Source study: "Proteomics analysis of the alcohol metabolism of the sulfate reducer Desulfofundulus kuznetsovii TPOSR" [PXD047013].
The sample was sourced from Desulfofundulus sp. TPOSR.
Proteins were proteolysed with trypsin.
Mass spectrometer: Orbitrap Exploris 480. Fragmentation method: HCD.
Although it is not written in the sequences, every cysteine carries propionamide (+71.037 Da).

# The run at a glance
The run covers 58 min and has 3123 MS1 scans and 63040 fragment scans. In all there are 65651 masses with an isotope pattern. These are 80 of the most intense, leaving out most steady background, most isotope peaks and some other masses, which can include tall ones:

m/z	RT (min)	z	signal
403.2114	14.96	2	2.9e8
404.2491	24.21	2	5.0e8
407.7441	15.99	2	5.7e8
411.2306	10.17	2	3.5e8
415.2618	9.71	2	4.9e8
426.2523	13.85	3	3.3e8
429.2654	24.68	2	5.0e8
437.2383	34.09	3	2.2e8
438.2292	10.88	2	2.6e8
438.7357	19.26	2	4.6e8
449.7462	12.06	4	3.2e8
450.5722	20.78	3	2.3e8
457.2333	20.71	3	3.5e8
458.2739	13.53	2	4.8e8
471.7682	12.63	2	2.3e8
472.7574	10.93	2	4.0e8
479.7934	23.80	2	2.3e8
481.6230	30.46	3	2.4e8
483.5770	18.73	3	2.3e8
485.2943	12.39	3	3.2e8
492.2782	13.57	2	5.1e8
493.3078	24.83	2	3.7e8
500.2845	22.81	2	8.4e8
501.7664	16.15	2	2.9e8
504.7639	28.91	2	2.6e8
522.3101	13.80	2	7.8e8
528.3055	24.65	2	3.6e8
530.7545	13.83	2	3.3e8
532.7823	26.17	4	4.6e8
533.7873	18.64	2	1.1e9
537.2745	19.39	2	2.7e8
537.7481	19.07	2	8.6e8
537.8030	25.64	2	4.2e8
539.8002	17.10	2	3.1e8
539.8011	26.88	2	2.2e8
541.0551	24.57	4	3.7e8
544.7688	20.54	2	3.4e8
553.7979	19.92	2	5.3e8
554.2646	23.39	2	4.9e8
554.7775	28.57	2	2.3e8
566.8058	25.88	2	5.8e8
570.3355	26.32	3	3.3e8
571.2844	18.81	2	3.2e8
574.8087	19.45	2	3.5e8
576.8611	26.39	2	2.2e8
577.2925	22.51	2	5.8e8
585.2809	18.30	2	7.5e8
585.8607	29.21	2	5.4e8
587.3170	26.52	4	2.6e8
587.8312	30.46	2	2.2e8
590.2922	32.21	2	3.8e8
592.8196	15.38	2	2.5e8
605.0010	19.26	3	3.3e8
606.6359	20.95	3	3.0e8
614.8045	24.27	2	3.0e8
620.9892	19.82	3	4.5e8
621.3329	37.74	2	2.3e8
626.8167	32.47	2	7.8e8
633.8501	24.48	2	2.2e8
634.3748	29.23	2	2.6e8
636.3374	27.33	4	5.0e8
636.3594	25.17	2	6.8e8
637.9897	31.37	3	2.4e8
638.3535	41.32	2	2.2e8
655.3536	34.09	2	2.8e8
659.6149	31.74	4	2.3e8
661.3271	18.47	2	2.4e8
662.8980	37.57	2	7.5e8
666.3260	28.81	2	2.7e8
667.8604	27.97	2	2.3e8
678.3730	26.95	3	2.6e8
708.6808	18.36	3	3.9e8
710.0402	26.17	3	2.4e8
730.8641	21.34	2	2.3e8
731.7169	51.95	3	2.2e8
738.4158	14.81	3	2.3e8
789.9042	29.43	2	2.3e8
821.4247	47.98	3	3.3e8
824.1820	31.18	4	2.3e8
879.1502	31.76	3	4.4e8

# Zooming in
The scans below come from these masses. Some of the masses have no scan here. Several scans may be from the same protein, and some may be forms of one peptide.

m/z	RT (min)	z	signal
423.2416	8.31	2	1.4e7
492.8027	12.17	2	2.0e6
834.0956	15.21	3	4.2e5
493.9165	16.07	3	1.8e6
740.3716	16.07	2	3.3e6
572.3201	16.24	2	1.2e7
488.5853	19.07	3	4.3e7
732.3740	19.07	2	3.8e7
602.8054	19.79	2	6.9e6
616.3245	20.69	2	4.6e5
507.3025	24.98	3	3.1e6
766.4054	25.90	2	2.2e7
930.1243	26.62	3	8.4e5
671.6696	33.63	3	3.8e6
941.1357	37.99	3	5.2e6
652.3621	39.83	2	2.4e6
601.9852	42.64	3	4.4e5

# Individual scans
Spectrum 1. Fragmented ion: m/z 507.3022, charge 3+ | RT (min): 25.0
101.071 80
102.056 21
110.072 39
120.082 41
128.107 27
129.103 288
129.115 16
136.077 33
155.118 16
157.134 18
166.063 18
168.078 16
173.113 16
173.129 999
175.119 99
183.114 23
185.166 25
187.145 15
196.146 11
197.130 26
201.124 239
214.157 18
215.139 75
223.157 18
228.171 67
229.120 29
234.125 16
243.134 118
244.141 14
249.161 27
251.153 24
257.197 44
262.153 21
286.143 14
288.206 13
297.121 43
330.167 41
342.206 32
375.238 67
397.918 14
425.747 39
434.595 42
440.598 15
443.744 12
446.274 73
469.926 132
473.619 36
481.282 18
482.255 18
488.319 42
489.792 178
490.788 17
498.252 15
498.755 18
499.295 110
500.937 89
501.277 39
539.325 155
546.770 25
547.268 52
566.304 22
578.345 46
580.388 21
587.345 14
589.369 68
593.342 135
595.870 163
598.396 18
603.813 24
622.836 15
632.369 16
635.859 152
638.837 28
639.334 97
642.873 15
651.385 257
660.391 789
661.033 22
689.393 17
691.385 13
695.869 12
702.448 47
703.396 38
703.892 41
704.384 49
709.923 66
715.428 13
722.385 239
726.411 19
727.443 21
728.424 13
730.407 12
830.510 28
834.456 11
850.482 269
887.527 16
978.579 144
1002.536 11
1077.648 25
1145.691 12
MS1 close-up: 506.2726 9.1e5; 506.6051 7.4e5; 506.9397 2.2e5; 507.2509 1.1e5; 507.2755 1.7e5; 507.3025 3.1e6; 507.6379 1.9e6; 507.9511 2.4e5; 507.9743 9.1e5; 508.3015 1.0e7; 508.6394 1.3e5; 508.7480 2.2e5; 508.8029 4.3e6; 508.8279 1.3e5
Top candidate: TVELVKKEFASLR (99%)
Source protein: Ribosome-recycling factor (frr, A0A1M6B384, Desulfofundulus thermosubterraneus)
Fragment assignments: y1 = 175.119; y2 = 288.206; y3 = 375.238; y4 = 446.274; y5 = 593.342; y6 = 722.385; y7 = 850.482; y7++ = 425.747; y8 = 978.579; y8++ = 489.792; y9 = 1077.648; y9++ = 539.325; y10++ = 595.870; y11++ = 660.391; y11+++ = 440.598; y12++ = 709.923; y12+++ = 473.619; b2 = 201.124; b3 = 330.167; y6-H2O = 704.384; y8-NH3++ = 481.282; y11-H2O++ = 651.385; b2-H2O = 183.114; a2 = 173.129; internal EL-CO = 215.139; internal VK = 228.171; internal VE = 229.120; internal EL = 243.134; internal KK = 257.197; internal VEL = 342.206; immonium E = 102.056; immonium F = 120.082; immonium R = 129.115

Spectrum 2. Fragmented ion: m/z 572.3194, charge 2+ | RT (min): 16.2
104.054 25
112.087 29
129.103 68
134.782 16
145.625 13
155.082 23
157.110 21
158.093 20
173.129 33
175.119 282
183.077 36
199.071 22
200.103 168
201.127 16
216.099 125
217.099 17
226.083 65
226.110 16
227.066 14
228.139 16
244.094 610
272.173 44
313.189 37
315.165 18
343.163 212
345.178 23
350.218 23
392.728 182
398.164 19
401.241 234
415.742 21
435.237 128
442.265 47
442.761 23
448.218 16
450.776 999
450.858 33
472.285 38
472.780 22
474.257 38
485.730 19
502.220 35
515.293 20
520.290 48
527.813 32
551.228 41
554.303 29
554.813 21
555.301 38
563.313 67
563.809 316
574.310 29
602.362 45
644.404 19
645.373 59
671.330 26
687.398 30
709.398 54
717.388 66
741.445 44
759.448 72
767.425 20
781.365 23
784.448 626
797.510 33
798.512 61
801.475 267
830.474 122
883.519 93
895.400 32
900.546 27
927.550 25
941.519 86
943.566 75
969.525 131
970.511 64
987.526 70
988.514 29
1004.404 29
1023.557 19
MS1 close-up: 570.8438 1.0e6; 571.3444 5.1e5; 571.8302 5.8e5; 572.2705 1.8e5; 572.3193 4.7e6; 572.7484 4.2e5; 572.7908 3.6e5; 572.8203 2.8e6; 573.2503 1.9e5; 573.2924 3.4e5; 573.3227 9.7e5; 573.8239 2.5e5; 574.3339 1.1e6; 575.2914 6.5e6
Top candidate: NEVPLRPYR (80%)
Source protein: Indolepyruvate oxidoreductase subunit IorA (SAMN02745219_02830, A0A1M6KAT7, Desulfofundulus thermosubterraneus), if the peptide is right
Fragment assignments: y1 = 175.119; y3 = 435.237; y6 = 801.475; y6++ = 401.241; y7 = 900.546; y7++ = 450.776; y8++ = 515.293; b2 = 244.094; b3 = 343.163; b6 = 709.398; b8 = 969.525; y1-H2O = 157.110; y1-NH3 = 158.093; y4-NH3 = 574.310; y5-NH3 = 687.398; y6-NH3 = 784.448; y6-NH3++ = 392.728; y7-NH3 = 883.519; y7-NH3++ = 442.265; b2-H2O = 226.083; b2-NH3 = 227.066; a2 = 216.099; a3 = 315.165; a8 = 941.519; parent-H2O++ = 563.313; parent-NH3++ = 563.809; immonium R-NH3 = 112.087
Probable second peptide in the scan: AQILDKEGIR (2+), giving b2 = 200.103; b3 = 313.189; y5 = 602.362; y6 = 717.388; y7 = 830.474; y8 = 943.566

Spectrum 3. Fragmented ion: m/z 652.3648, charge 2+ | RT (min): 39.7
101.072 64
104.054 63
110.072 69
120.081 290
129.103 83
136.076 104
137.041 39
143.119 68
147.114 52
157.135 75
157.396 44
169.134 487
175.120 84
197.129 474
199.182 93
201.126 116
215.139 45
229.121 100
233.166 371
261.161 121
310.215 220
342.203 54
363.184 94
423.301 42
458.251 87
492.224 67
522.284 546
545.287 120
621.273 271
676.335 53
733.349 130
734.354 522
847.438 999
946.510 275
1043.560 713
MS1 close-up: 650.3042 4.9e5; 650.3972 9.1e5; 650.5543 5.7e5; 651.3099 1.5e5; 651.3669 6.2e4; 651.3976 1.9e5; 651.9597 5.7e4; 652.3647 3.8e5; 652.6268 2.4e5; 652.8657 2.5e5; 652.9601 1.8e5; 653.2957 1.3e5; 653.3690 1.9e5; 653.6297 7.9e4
Top candidate: FLPVILEEGMR (90%)
Source protein: Uncharacterized protein (SAMN02745219_02484, A0A1M6J1J7, Desulfofundulus thermosubterraneus)
Fragment assignments: y1 = 175.120; y3 = 363.184; y4 = 492.224; y5 = 621.273; y6 = 734.354; y7 = 847.438; y8 = 946.510; y9 = 1043.560; y9++ = 522.284; b2 = 261.161; a2 = 233.166; internal PV-CO = 169.134; internal PV = 197.129; internal LPV = 310.215; internal LPVI = 423.301; immonium M = 104.054; immonium F = 120.081

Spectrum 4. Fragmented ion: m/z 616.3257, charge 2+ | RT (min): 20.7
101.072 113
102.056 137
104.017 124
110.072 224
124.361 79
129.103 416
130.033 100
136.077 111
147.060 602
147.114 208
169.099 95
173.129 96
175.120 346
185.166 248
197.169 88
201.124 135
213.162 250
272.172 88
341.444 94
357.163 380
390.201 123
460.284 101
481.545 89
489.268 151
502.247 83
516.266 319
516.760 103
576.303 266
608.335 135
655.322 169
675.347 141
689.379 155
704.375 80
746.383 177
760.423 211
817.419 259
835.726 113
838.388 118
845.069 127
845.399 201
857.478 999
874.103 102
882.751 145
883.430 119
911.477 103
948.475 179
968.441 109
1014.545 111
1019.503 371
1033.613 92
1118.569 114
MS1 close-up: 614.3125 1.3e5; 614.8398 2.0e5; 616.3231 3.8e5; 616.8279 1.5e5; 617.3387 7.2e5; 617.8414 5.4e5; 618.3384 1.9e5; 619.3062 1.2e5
Top candidate: LSCPAISVQDK (99%)
Source protein: Indolepyruvate oxidoreductase subunit IorA (SAMN02745219_02830, A0A1M6KAT7, Desulfofundulus thermosubterraneus)
Fragment assignments: y1 = 147.114; y3 = 390.201; y4 = 489.268; y5 = 576.303; y6 = 689.379; y7 = 760.423; y8 = 857.478; y9++ = 516.266; y10 = 1118.569; b2 = 201.124; y1-H2O = 129.103; b3-H2O = 357.163; a2 = 173.129; immonium Q = 101.072

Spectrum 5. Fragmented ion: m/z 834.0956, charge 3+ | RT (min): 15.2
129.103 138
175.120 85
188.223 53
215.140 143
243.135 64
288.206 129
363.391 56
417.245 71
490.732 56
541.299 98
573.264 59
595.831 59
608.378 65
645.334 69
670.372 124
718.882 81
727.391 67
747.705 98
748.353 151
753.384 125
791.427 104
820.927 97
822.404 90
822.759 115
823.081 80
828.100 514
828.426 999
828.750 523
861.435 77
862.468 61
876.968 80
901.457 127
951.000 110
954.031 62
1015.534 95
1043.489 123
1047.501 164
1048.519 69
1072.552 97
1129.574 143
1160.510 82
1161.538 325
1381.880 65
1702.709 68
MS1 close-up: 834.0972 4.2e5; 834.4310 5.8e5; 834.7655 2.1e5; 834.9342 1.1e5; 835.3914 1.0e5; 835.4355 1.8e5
Top candidate: ELNDKVKQQQKNGEISEDELR (99%)
Source protein: Ribosome-recycling factor (frr, A0A1M6B384, Desulfofundulus thermosubterraneus)
Fragment assignments: y1 = 175.120; y2 = 288.206; y3 = 417.245; y6 = 748.353; y7 = 861.435; y9 = 1047.501; y10 = 1161.538; y15++ = 901.457; y16++ = 951.000; y18++ = 1072.552; y19++ = 1129.574; y19+++ = 753.384; b2 = 243.135; b11++ = 670.372; b12++ = 727.391; b15++ = 876.968; b12-NH3++ = 718.882; a2 = 215.140; parent-H2O+++ = 828.100; parent-NH3+++ = 828.426

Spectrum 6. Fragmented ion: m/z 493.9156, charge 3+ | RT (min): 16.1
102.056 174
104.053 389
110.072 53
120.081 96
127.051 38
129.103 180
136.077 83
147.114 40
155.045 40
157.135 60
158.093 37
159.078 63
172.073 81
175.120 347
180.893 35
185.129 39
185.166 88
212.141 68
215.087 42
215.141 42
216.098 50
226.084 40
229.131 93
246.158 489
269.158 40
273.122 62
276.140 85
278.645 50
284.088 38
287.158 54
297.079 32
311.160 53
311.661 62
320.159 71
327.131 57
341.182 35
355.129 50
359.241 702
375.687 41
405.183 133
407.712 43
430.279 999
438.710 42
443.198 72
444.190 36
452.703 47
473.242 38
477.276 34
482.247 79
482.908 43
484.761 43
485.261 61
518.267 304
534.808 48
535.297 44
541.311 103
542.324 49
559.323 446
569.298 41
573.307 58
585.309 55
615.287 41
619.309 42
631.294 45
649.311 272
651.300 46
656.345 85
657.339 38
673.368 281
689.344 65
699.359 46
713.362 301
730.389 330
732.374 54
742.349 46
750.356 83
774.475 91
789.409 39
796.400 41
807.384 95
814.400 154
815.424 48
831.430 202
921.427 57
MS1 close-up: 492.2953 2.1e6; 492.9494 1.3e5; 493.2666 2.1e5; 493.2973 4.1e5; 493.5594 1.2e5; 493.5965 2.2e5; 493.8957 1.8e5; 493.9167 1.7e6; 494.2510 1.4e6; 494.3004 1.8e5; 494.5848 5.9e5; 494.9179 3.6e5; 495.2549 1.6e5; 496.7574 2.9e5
Top candidate: M[+15.9949]KELMTGNEAIAR (99%)
Source protein: Indolepyruvate oxidoreductase subunit IorA (SAMN02745219_02830, A0A1M6KAT7, Desulfofundulus thermosubterraneus)
Fragment assignments: y1 = 175.120; y2 = 246.158; y3 = 359.241; y4 = 430.279; y5 = 559.323; y6 = 673.368; y7 = 730.389; y8 = 831.430; b2 = 276.140; b3 = 405.183; b4 = 518.267; b5 = 649.311; b6 = 750.356; b6++ = 375.687; b7 = 807.384; b8 = 921.427; y1-NH3 = 158.093; y2-NH3 = 229.131; y5-H2O = 541.311; y6-NH3 = 656.345; y7-NH3 = 713.362; y8-NH3 = 814.400; y8-NH3++ = 407.712; b2-CH4SO = 212.141; b3-CH4SO = 341.182; b5-CH4SO = 585.309; b5-H2O = 631.294; b8-NH3++ = 452.703; internal AI-CO = 157.135; internal TG = 159.078; internal GN = 172.073; internal AI = 185.129; internal TGN = 273.122; immonium E = 102.056; immonium M = 104.053

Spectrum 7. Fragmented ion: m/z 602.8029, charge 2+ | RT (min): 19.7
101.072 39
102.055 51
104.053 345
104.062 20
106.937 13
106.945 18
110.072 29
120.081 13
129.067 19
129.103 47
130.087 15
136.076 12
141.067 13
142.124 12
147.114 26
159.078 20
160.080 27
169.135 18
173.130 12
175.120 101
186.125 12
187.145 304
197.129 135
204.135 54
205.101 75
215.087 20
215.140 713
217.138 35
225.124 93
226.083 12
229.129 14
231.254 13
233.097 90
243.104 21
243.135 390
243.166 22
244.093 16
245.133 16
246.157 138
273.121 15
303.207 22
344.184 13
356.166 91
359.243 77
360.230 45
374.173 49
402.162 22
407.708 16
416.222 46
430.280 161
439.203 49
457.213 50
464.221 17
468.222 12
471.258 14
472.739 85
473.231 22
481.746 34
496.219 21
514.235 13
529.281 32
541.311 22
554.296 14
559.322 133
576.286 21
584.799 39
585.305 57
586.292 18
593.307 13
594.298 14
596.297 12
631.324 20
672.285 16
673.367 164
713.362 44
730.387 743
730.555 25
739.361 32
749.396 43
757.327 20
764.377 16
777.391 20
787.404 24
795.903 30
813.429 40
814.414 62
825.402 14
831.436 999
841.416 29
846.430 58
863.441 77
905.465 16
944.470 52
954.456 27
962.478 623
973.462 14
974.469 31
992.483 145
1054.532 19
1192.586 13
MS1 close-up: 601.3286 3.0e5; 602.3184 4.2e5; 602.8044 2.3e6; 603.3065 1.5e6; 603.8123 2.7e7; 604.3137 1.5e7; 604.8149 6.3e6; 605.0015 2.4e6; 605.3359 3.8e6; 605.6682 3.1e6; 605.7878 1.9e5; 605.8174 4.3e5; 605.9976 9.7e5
Against scan 6, the neutral mass is about 275.13 Da lighter. Recurring here: scan 6's y1, y2, y3, y4, y5, y6, y7 and y8. Shifted by that mass: that scan's b4 to 243.135 (b2 here), b5 to 374.173 (b3 here).
Top candidate: ELMTGNEAIAR (90%)
Source protein: Indolepyruvate oxidoreductase subunit IorA (SAMN02745219_02830, A0A1M6KAT7, Desulfofundulus thermosubterraneus)
Fragment assignments: y1 = 175.120; y2 = 246.157; y3 = 359.243; y4 = 430.280; y5 = 559.322; y6 = 673.367; y7 = 730.387; y8 = 831.436; y8++ = 416.222; y9 = 962.478; y9++ = 481.746; b2 = 243.135; b3 = 374.173; y2-NH3 = 229.129; y5-H2O = 541.311; y7-NH3 = 713.362; y8-H2O = 813.429; y8-NH3 = 814.414; y8-NH3++ = 407.708; y9-H2O = 944.470; y9-H2O++ = 472.739; y9-NH3++ = 473.231; y10-H2O++ = 529.281; b2-H2O = 225.124; b3-H2O = 356.166; b4-H2O = 457.213; b5-H2O = 514.235; b7-H2O = 757.327; a1 = 102.055; a2 = 215.140; parent-NH3++ = 594.298; internal TG-H2O = 141.067; internal TG = 159.078; internal MT-CO = 205.101; internal MT-H2O = 215.087; internal LM-CO = 217.138; internal NE-H2O = 226.083; internal MT = 233.097; internal NE = 244.093; internal LM = 245.133; internal TGN = 273.121; internal TGNE = 402.162; immonium M = 104.053

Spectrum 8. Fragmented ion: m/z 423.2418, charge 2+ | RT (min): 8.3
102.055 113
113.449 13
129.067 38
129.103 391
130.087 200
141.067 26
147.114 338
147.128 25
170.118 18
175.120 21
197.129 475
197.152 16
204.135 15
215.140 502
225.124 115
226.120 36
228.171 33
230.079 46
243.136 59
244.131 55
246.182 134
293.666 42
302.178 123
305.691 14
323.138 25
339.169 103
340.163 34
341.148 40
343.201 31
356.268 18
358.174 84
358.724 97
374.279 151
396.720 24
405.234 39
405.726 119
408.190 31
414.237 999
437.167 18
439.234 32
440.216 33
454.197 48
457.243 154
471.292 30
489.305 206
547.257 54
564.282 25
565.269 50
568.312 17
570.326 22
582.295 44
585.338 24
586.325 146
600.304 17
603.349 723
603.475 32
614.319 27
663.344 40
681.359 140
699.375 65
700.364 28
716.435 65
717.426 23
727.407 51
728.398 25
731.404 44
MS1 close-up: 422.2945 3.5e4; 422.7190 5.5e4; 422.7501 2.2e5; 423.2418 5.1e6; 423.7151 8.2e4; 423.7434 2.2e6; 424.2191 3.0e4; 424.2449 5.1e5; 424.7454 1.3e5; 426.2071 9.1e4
Top candidate: ELNDKVK (95%)
Source protein: Ribosome-recycling factor (frr, A0A1M6B384, Desulfofundulus thermosubterraneus)
Fragment assignments: y1 = 147.114; y2 = 246.182; y3 = 374.279; y4 = 489.305; y5 = 603.349; y5++ = 302.178; y6 = 716.435; y6++ = 358.724; b2 = 243.136; b5 = 600.304; b6 = 699.375; y1-H2O = 129.103; y1-NH3 = 130.087; y2-H2O = 228.171; y3-H2O = 356.268; y4-H2O = 471.292; y5-H2O = 585.338; y5-NH3 = 586.325; y5-NH3++ = 293.666; b2-H2O = 225.124; b3-H2O = 339.169; b4-H2O = 454.197; b5-H2O = 582.295; b6-H2O = 681.359; a1 = 102.055; a2 = 215.140; parent-H2O++ = 414.237; internal ND = 230.079; internal DK = 244.131; internal DKV = 343.201; internal NDK = 358.174; internal NDKV = 457.243

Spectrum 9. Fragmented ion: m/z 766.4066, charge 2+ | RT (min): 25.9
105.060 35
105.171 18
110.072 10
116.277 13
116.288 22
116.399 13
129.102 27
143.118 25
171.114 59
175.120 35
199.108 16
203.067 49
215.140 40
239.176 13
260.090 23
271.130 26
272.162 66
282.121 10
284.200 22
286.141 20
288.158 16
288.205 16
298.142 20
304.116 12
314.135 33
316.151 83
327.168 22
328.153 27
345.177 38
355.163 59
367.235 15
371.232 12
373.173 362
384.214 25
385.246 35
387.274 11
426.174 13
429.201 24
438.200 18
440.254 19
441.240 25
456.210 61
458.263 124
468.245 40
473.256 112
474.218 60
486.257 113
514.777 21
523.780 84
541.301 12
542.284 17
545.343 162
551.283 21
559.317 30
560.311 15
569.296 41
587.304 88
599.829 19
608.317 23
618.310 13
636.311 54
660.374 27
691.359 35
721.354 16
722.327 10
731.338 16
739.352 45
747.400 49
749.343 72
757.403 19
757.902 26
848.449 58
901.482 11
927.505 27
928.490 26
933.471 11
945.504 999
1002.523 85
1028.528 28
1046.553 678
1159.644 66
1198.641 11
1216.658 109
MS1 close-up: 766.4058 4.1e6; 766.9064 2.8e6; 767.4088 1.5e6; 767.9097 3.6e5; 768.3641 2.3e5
Top candidate: SDLGITPTSDGTVIR (99%)
Source protein: Ribosome-recycling factor (frr, A0A1M6B384, Desulfofundulus thermosubterraneus)
Fragment assignments: y1 = 175.120; y2 = 288.205; y3 = 387.274; y5 = 545.343; y6 = 660.374; y7 = 747.400; y8 = 848.449; y9 = 945.504; y9++ = 473.256; y10 = 1046.553; y10++ = 523.780; y11 = 1159.644; y12 = 1216.658; b2 = 203.067; b3 = 316.151; b4 = 373.173; b5 = 486.257; b6 = 587.304; y10-H2O++ = 514.777; y12-H2O = 1198.641; y12-H2O++ = 599.829; b3-H2O = 298.142; b4-H2O = 355.163; b5-H2O = 468.245; b6-H2O = 569.296; a3 = 288.158; a4 = 345.177; a5 = 458.263; parent-H2O++ = 757.403; internal LG-CO = 143.118; internal LG = 171.114; internal TP = 199.108; internal IT = 215.140; internal SDG = 260.090; internal GIT = 272.162; internal LGI = 284.200; internal DLG = 286.141; internal TSD = 304.116; internal GTVI = 371.232; internal LGIT = 385.246; parent-H2O++ 13C = 757.902

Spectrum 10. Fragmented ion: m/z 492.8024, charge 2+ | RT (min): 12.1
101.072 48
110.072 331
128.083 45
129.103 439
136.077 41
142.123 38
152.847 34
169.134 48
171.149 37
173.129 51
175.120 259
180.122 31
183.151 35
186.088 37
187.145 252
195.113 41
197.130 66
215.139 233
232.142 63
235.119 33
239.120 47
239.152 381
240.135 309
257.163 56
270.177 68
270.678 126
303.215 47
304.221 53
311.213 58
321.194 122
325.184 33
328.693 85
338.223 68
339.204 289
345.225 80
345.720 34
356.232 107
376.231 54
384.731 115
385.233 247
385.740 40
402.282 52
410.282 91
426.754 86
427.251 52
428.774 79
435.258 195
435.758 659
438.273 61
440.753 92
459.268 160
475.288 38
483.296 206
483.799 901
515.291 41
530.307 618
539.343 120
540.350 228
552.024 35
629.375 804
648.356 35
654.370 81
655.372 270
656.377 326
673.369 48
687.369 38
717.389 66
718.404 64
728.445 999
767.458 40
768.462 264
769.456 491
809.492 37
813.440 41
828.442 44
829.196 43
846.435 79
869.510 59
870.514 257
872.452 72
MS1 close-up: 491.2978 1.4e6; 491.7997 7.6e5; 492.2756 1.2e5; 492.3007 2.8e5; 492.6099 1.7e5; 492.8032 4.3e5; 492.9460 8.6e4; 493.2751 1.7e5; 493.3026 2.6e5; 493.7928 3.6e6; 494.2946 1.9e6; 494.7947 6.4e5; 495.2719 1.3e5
Top candidate: QKVVANLGR (99%)
Source protein: Uncharacterized protein (SAMN02745219_03033, A0A1M6L1G2, Desulfofundulus thermosubterraneus)
Fragment assignments: y1 = 175.120; y2 = 232.142; y3 = 345.225; y4 = 459.268; y5 = 530.307; y6 = 629.375; y7 = 728.445; y8++ = 428.774; b2 = 257.163; b3 = 356.232; b2-H2O = 239.152; b2-NH3 = 240.135; b3-H2O = 338.223; b3-NH3 = 339.204; b4-NH3 = 438.273; a1 = 101.072; parent-H2O++ = 483.799; internal AN = 186.088
Probable second peptide in the scan: LTLDHVKR (2+), giving b2 = 215.139; y2 = 303.215; y3 = 402.282; y4 = 539.343; y5 = 654.370; y6 = 767.458

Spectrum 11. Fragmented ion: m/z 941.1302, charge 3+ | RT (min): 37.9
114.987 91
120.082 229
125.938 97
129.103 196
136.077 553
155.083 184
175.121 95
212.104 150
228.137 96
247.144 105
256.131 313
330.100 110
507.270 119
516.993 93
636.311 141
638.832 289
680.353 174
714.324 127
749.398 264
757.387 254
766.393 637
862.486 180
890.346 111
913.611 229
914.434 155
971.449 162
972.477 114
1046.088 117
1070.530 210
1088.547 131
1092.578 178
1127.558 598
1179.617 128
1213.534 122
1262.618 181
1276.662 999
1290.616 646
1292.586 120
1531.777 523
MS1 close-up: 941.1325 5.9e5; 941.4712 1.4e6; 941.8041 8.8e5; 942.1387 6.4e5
Top candidate: GAYEHGVTVGVGYPGTPSTEILENFAR (90%)
Source protein: Indolepyruvate oxidoreductase subunit IorA (SAMN02745219_02830, A0A1M6KAT7, Desulfofundulus thermosubterraneus)
Fragment assignments: y1 = 175.121; y4 = 507.270; y5 = 636.311; y6 = 749.398; y7 = 862.486; y9 = 1092.578; y10 = 1179.617; y11 = 1276.662; y11++ = 638.832; y14 = 1531.777; y14++ = 766.393; b7 = 714.324; b9 = 914.434; b10 = 971.449; b11 = 1070.530; b12 = 1127.558; b13 = 1290.616; y12-H2O++ = 680.353; y14-H2O++ = 757.387; a13 = 1262.618; internal PG = 155.083; internal PGT = 256.131; immonium F = 120.082; immonium Y = 136.077

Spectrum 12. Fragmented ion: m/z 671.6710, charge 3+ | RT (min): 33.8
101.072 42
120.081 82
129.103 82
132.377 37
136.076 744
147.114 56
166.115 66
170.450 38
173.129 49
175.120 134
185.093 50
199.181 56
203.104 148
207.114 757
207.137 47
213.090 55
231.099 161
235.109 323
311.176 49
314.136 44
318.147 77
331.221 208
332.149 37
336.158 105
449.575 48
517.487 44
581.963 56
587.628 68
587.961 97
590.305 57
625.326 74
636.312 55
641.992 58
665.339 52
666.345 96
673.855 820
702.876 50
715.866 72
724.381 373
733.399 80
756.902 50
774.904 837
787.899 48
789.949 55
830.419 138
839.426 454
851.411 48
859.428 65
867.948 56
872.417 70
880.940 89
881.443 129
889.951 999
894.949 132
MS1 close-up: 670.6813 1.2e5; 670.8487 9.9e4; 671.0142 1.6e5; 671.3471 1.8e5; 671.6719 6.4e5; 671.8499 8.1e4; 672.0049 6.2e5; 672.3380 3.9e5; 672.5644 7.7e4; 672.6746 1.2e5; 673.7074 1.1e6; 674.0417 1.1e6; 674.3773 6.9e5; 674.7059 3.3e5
Top candidate: AYTETTPVNFISWGDRR (99%)
Source protein: Indolepyruvate oxidoreductase subunit IorA (SAMN02745219_02830, A0A1M6KAT7, Desulfofundulus thermosubterraneus)
Fragment assignments: y1 = 175.120; y2 = 331.221; y2++ = 166.115; y10++ = 625.326; y11++ = 673.855; y12++ = 724.381; y13++ = 774.904; y14++ = 839.426; y15++ = 889.951; b2 = 235.109; b3 = 336.158; y11-NH3++ = 665.339; y12-NH3++ = 715.866; y14-H2O++ = 830.419; y15-H2O++ = 880.940; y15-NH3++ = 881.443; b3-H2O = 318.147; a2 = 207.114; internal TT-H2O = 185.093; internal TT = 203.104; internal TE-H2O = 213.090; internal TE = 231.099; internal PVN = 311.176; internal TET-H2O = 314.136; internal TET = 332.149; immonium F = 120.081; immonium Y = 136.076

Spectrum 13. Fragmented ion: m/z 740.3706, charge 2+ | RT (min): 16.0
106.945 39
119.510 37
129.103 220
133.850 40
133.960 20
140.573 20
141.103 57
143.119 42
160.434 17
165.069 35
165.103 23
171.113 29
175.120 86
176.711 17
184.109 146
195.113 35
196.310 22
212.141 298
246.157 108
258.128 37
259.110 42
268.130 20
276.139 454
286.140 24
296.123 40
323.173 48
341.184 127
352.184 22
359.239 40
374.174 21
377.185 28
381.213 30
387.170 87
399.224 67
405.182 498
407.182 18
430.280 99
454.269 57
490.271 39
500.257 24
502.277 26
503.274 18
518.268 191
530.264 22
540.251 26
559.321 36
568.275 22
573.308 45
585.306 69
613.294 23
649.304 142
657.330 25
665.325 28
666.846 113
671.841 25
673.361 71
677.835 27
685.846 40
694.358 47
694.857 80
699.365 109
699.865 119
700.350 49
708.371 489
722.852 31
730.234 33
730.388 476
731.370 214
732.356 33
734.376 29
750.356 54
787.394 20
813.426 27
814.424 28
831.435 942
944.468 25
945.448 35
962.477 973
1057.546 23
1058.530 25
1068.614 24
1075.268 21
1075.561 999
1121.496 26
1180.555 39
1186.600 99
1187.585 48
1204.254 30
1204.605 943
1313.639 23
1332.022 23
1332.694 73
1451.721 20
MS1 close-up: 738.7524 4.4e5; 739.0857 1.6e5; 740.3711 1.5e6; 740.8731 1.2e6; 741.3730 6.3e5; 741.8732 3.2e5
The same neutral mass as scan 6, in a different charge state and at about the same time. Recurring here: that scan's y1, y2, y3, y4, y5, y6, y7 and y8.
Top candidate: M[+15.9949]KELMTGNEAIAR (99%)
Source protein: Indolepyruvate oxidoreductase subunit IorA (SAMN02745219_02830, A0A1M6KAT7, Desulfofundulus thermosubterraneus)
Fragment assignments: y1 = 175.120; y2 = 246.157; y3 = 359.239; y4 = 430.280; y5 = 559.321; y6 = 673.361; y7 = 730.388; y8 = 831.435; y9 = 962.477; y10 = 1075.561; y11 = 1204.605; y12 = 1332.694; y12++ = 666.846; b2 = 276.139; b3 = 405.182; b4 = 518.268; b5 = 649.304; b6 = 750.356; b10 = 1121.496; y8-H2O = 813.426; y9-H2O = 944.468; y9-NH3 = 945.448; y10-H2O = 1057.546; y10-NH3 = 1058.530; y11-H2O = 1186.600; y11-NH3 = 1187.585; b2-CH4SO = 212.141; b2-H2O = 258.128; b2-NH3 = 259.110; b3-CH4SO = 341.184; b3-H2O = 387.170; b4-CH4SO = 454.269; b4-H2O = 500.257; b5-CH4SO = 585.306; b6-H2O = 732.356; a3 = 377.185; a4 = 490.271; parent-CH4SO++ = 708.371; parent-H2O++ = 731.370; internal ELM = 374.174; y8-H2O 13C = 814.424

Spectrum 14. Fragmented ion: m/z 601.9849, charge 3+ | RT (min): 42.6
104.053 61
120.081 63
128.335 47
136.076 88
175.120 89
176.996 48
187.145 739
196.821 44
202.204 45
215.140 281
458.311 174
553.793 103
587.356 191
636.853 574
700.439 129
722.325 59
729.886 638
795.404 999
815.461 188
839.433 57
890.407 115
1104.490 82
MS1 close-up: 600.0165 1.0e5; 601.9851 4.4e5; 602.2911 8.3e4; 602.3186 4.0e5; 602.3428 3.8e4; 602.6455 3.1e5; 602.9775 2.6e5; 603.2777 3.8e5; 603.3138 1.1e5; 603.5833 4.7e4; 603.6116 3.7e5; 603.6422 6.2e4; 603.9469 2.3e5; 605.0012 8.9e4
Top candidate: TLMGEPAPAVDLEALVR with a sodium ion in place of a proton (+21.982 Da) (unlocalised) (90%)
Source protein: Indolepyruvate oxidoreductase subunit IorA (SAMN02745219_02830, A0A1M6KAT7, Desulfofundulus thermosubterraneus)
Fragment assignments: y1 = 175.120; y4 = 458.311; y5 = 587.356; y6 = 700.439; y7 = 815.461; y14++ = 729.886; y15++ = 795.404; b2 = 215.140; b7 = 722.325; b9 = 890.407; a2 = 187.145; immonium M = 104.053

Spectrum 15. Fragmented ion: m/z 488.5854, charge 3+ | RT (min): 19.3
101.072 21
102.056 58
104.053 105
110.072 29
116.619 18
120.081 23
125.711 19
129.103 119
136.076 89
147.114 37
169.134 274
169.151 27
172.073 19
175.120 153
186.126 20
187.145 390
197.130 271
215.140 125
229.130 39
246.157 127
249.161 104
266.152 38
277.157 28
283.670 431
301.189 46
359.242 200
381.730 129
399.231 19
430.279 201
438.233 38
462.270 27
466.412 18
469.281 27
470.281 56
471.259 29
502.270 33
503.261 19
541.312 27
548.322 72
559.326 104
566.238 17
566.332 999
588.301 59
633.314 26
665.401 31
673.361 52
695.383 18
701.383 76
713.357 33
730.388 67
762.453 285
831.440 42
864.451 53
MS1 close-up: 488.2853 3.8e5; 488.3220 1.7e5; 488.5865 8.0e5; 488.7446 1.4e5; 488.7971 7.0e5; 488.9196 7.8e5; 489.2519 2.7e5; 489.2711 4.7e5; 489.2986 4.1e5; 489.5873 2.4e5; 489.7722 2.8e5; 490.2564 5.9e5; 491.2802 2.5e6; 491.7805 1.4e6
Against scan 6, this peptide measures about 15.99 Da lighter. The peaks in common include scan 6's y1, y2, y3, y4, y5, y6, y7 and y8. Moved by the same mass: scan 6's b4 to 502.270, b5 to 633.314.
Top candidate: MKELMTGNEAIAR (99%)
Source protein: Indolepyruvate oxidoreductase subunit IorA (SAMN02745219_02830, A0A1M6KAT7, Desulfofundulus thermosubterraneus)
Fragment assignments: y1 = 175.120; y2 = 246.157; y3 = 359.242; y4 = 430.279; y5 = 559.326; y6 = 673.361; y7 = 730.388; y8 = 831.440; b4 = 502.270; b5 = 633.314; y2-NH3 = 229.130; y5-H2O = 541.312; y7-NH3 = 713.357; immonium E = 102.056; immonium M = 104.053
Probable second peptide in the scan: TLPVPPAPGK (2+), giving y1 = 147.114; b2 = 215.140; y3 = 301.189; y5 = 469.281; y6 = 566.332; y7 = 665.401; y8 = 762.453

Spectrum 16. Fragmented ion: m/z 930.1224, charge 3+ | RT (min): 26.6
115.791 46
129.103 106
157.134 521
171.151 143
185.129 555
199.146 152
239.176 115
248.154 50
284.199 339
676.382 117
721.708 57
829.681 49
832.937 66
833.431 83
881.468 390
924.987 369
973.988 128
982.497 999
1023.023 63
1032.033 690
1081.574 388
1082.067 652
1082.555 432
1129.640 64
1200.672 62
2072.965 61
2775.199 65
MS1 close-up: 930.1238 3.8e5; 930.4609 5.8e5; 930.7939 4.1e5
Top candidate: unknown

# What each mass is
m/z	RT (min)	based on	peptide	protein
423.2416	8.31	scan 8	ELNDKVK	frr
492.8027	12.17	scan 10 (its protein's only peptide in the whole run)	QKVVANLGR	Uncharacterized protein (A0A1M6L1G2) (rests on one peptide)
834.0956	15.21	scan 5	ELNDKVKQQQKNGEISEDELR	frr
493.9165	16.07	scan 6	M[+15.9949]KELMTGNEAIAR	Indolepyruvate oxidoreductase subunit IorA (A0A1M6KAT7)
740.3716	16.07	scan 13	M[+15.9949]KELMTGNEAIAR	Indolepyruvate oxidoreductase subunit IorA (A0A1M6KAT7)
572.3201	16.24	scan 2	NEVPLRPYR (uncertain)	Indolepyruvate oxidoreductase subunit IorA (A0A1M6KAT7), if the peptide is right
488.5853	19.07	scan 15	MKELMTGNEAIAR	Indolepyruvate oxidoreductase subunit IorA (A0A1M6KAT7)
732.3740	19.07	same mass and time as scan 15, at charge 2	MKELMTGNEAIAR	Indolepyruvate oxidoreductase subunit IorA (A0A1M6KAT7)
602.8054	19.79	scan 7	ELMTGNEAIAR	Indolepyruvate oxidoreductase subunit IorA (A0A1M6KAT7)
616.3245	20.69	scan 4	LSCPAISVQDK	Indolepyruvate oxidoreductase subunit IorA (A0A1M6KAT7)
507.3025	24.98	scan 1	TVELVKKEFASLR	frr
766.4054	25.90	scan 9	SDLGITPTSDGTVIR	frr
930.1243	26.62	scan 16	no label	-
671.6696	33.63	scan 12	AYTETTPVNFISWGDRR	Indolepyruvate oxidoreductase subunit IorA (A0A1M6KAT7)
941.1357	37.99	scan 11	GAYEHGVTVGVGYPGTPSTEILENFAR	Indolepyruvate oxidoreductase subunit IorA (A0A1M6KAT7)
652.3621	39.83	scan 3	FLPVILEEGMR	Uncharacterized protein (A0A1M6J1J7)
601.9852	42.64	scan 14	TLMGEPAPAVDLEALVR + a sodium ion in place of a proton (+21.982 Da) (site open)	Indolepyruvate oxidoreductase subunit IorA (A0A1M6KAT7)

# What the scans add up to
- Scans 1, 5, 8 and 9: 4 peptides of Ribosome-recycling factor (frr, A0A1M6B384, Desulfofundulus thermosubterraneus). These scans cover residues 17-29, 86-100 and 135-155 of its 186 residues.
- Scans 4, 6, 7, 11, 12, 13, 14 and 15: 6 peptides of Indolepyruvate oxidoreductase subunit IorA (SAMN02745219_02830, A0A1M6KAT7, Desulfofundulus thermosubterraneus). These scans cover residues 1-40, 212-228, 472-488 and 555-565 of its 597 residues. Scan 2 may belong here too.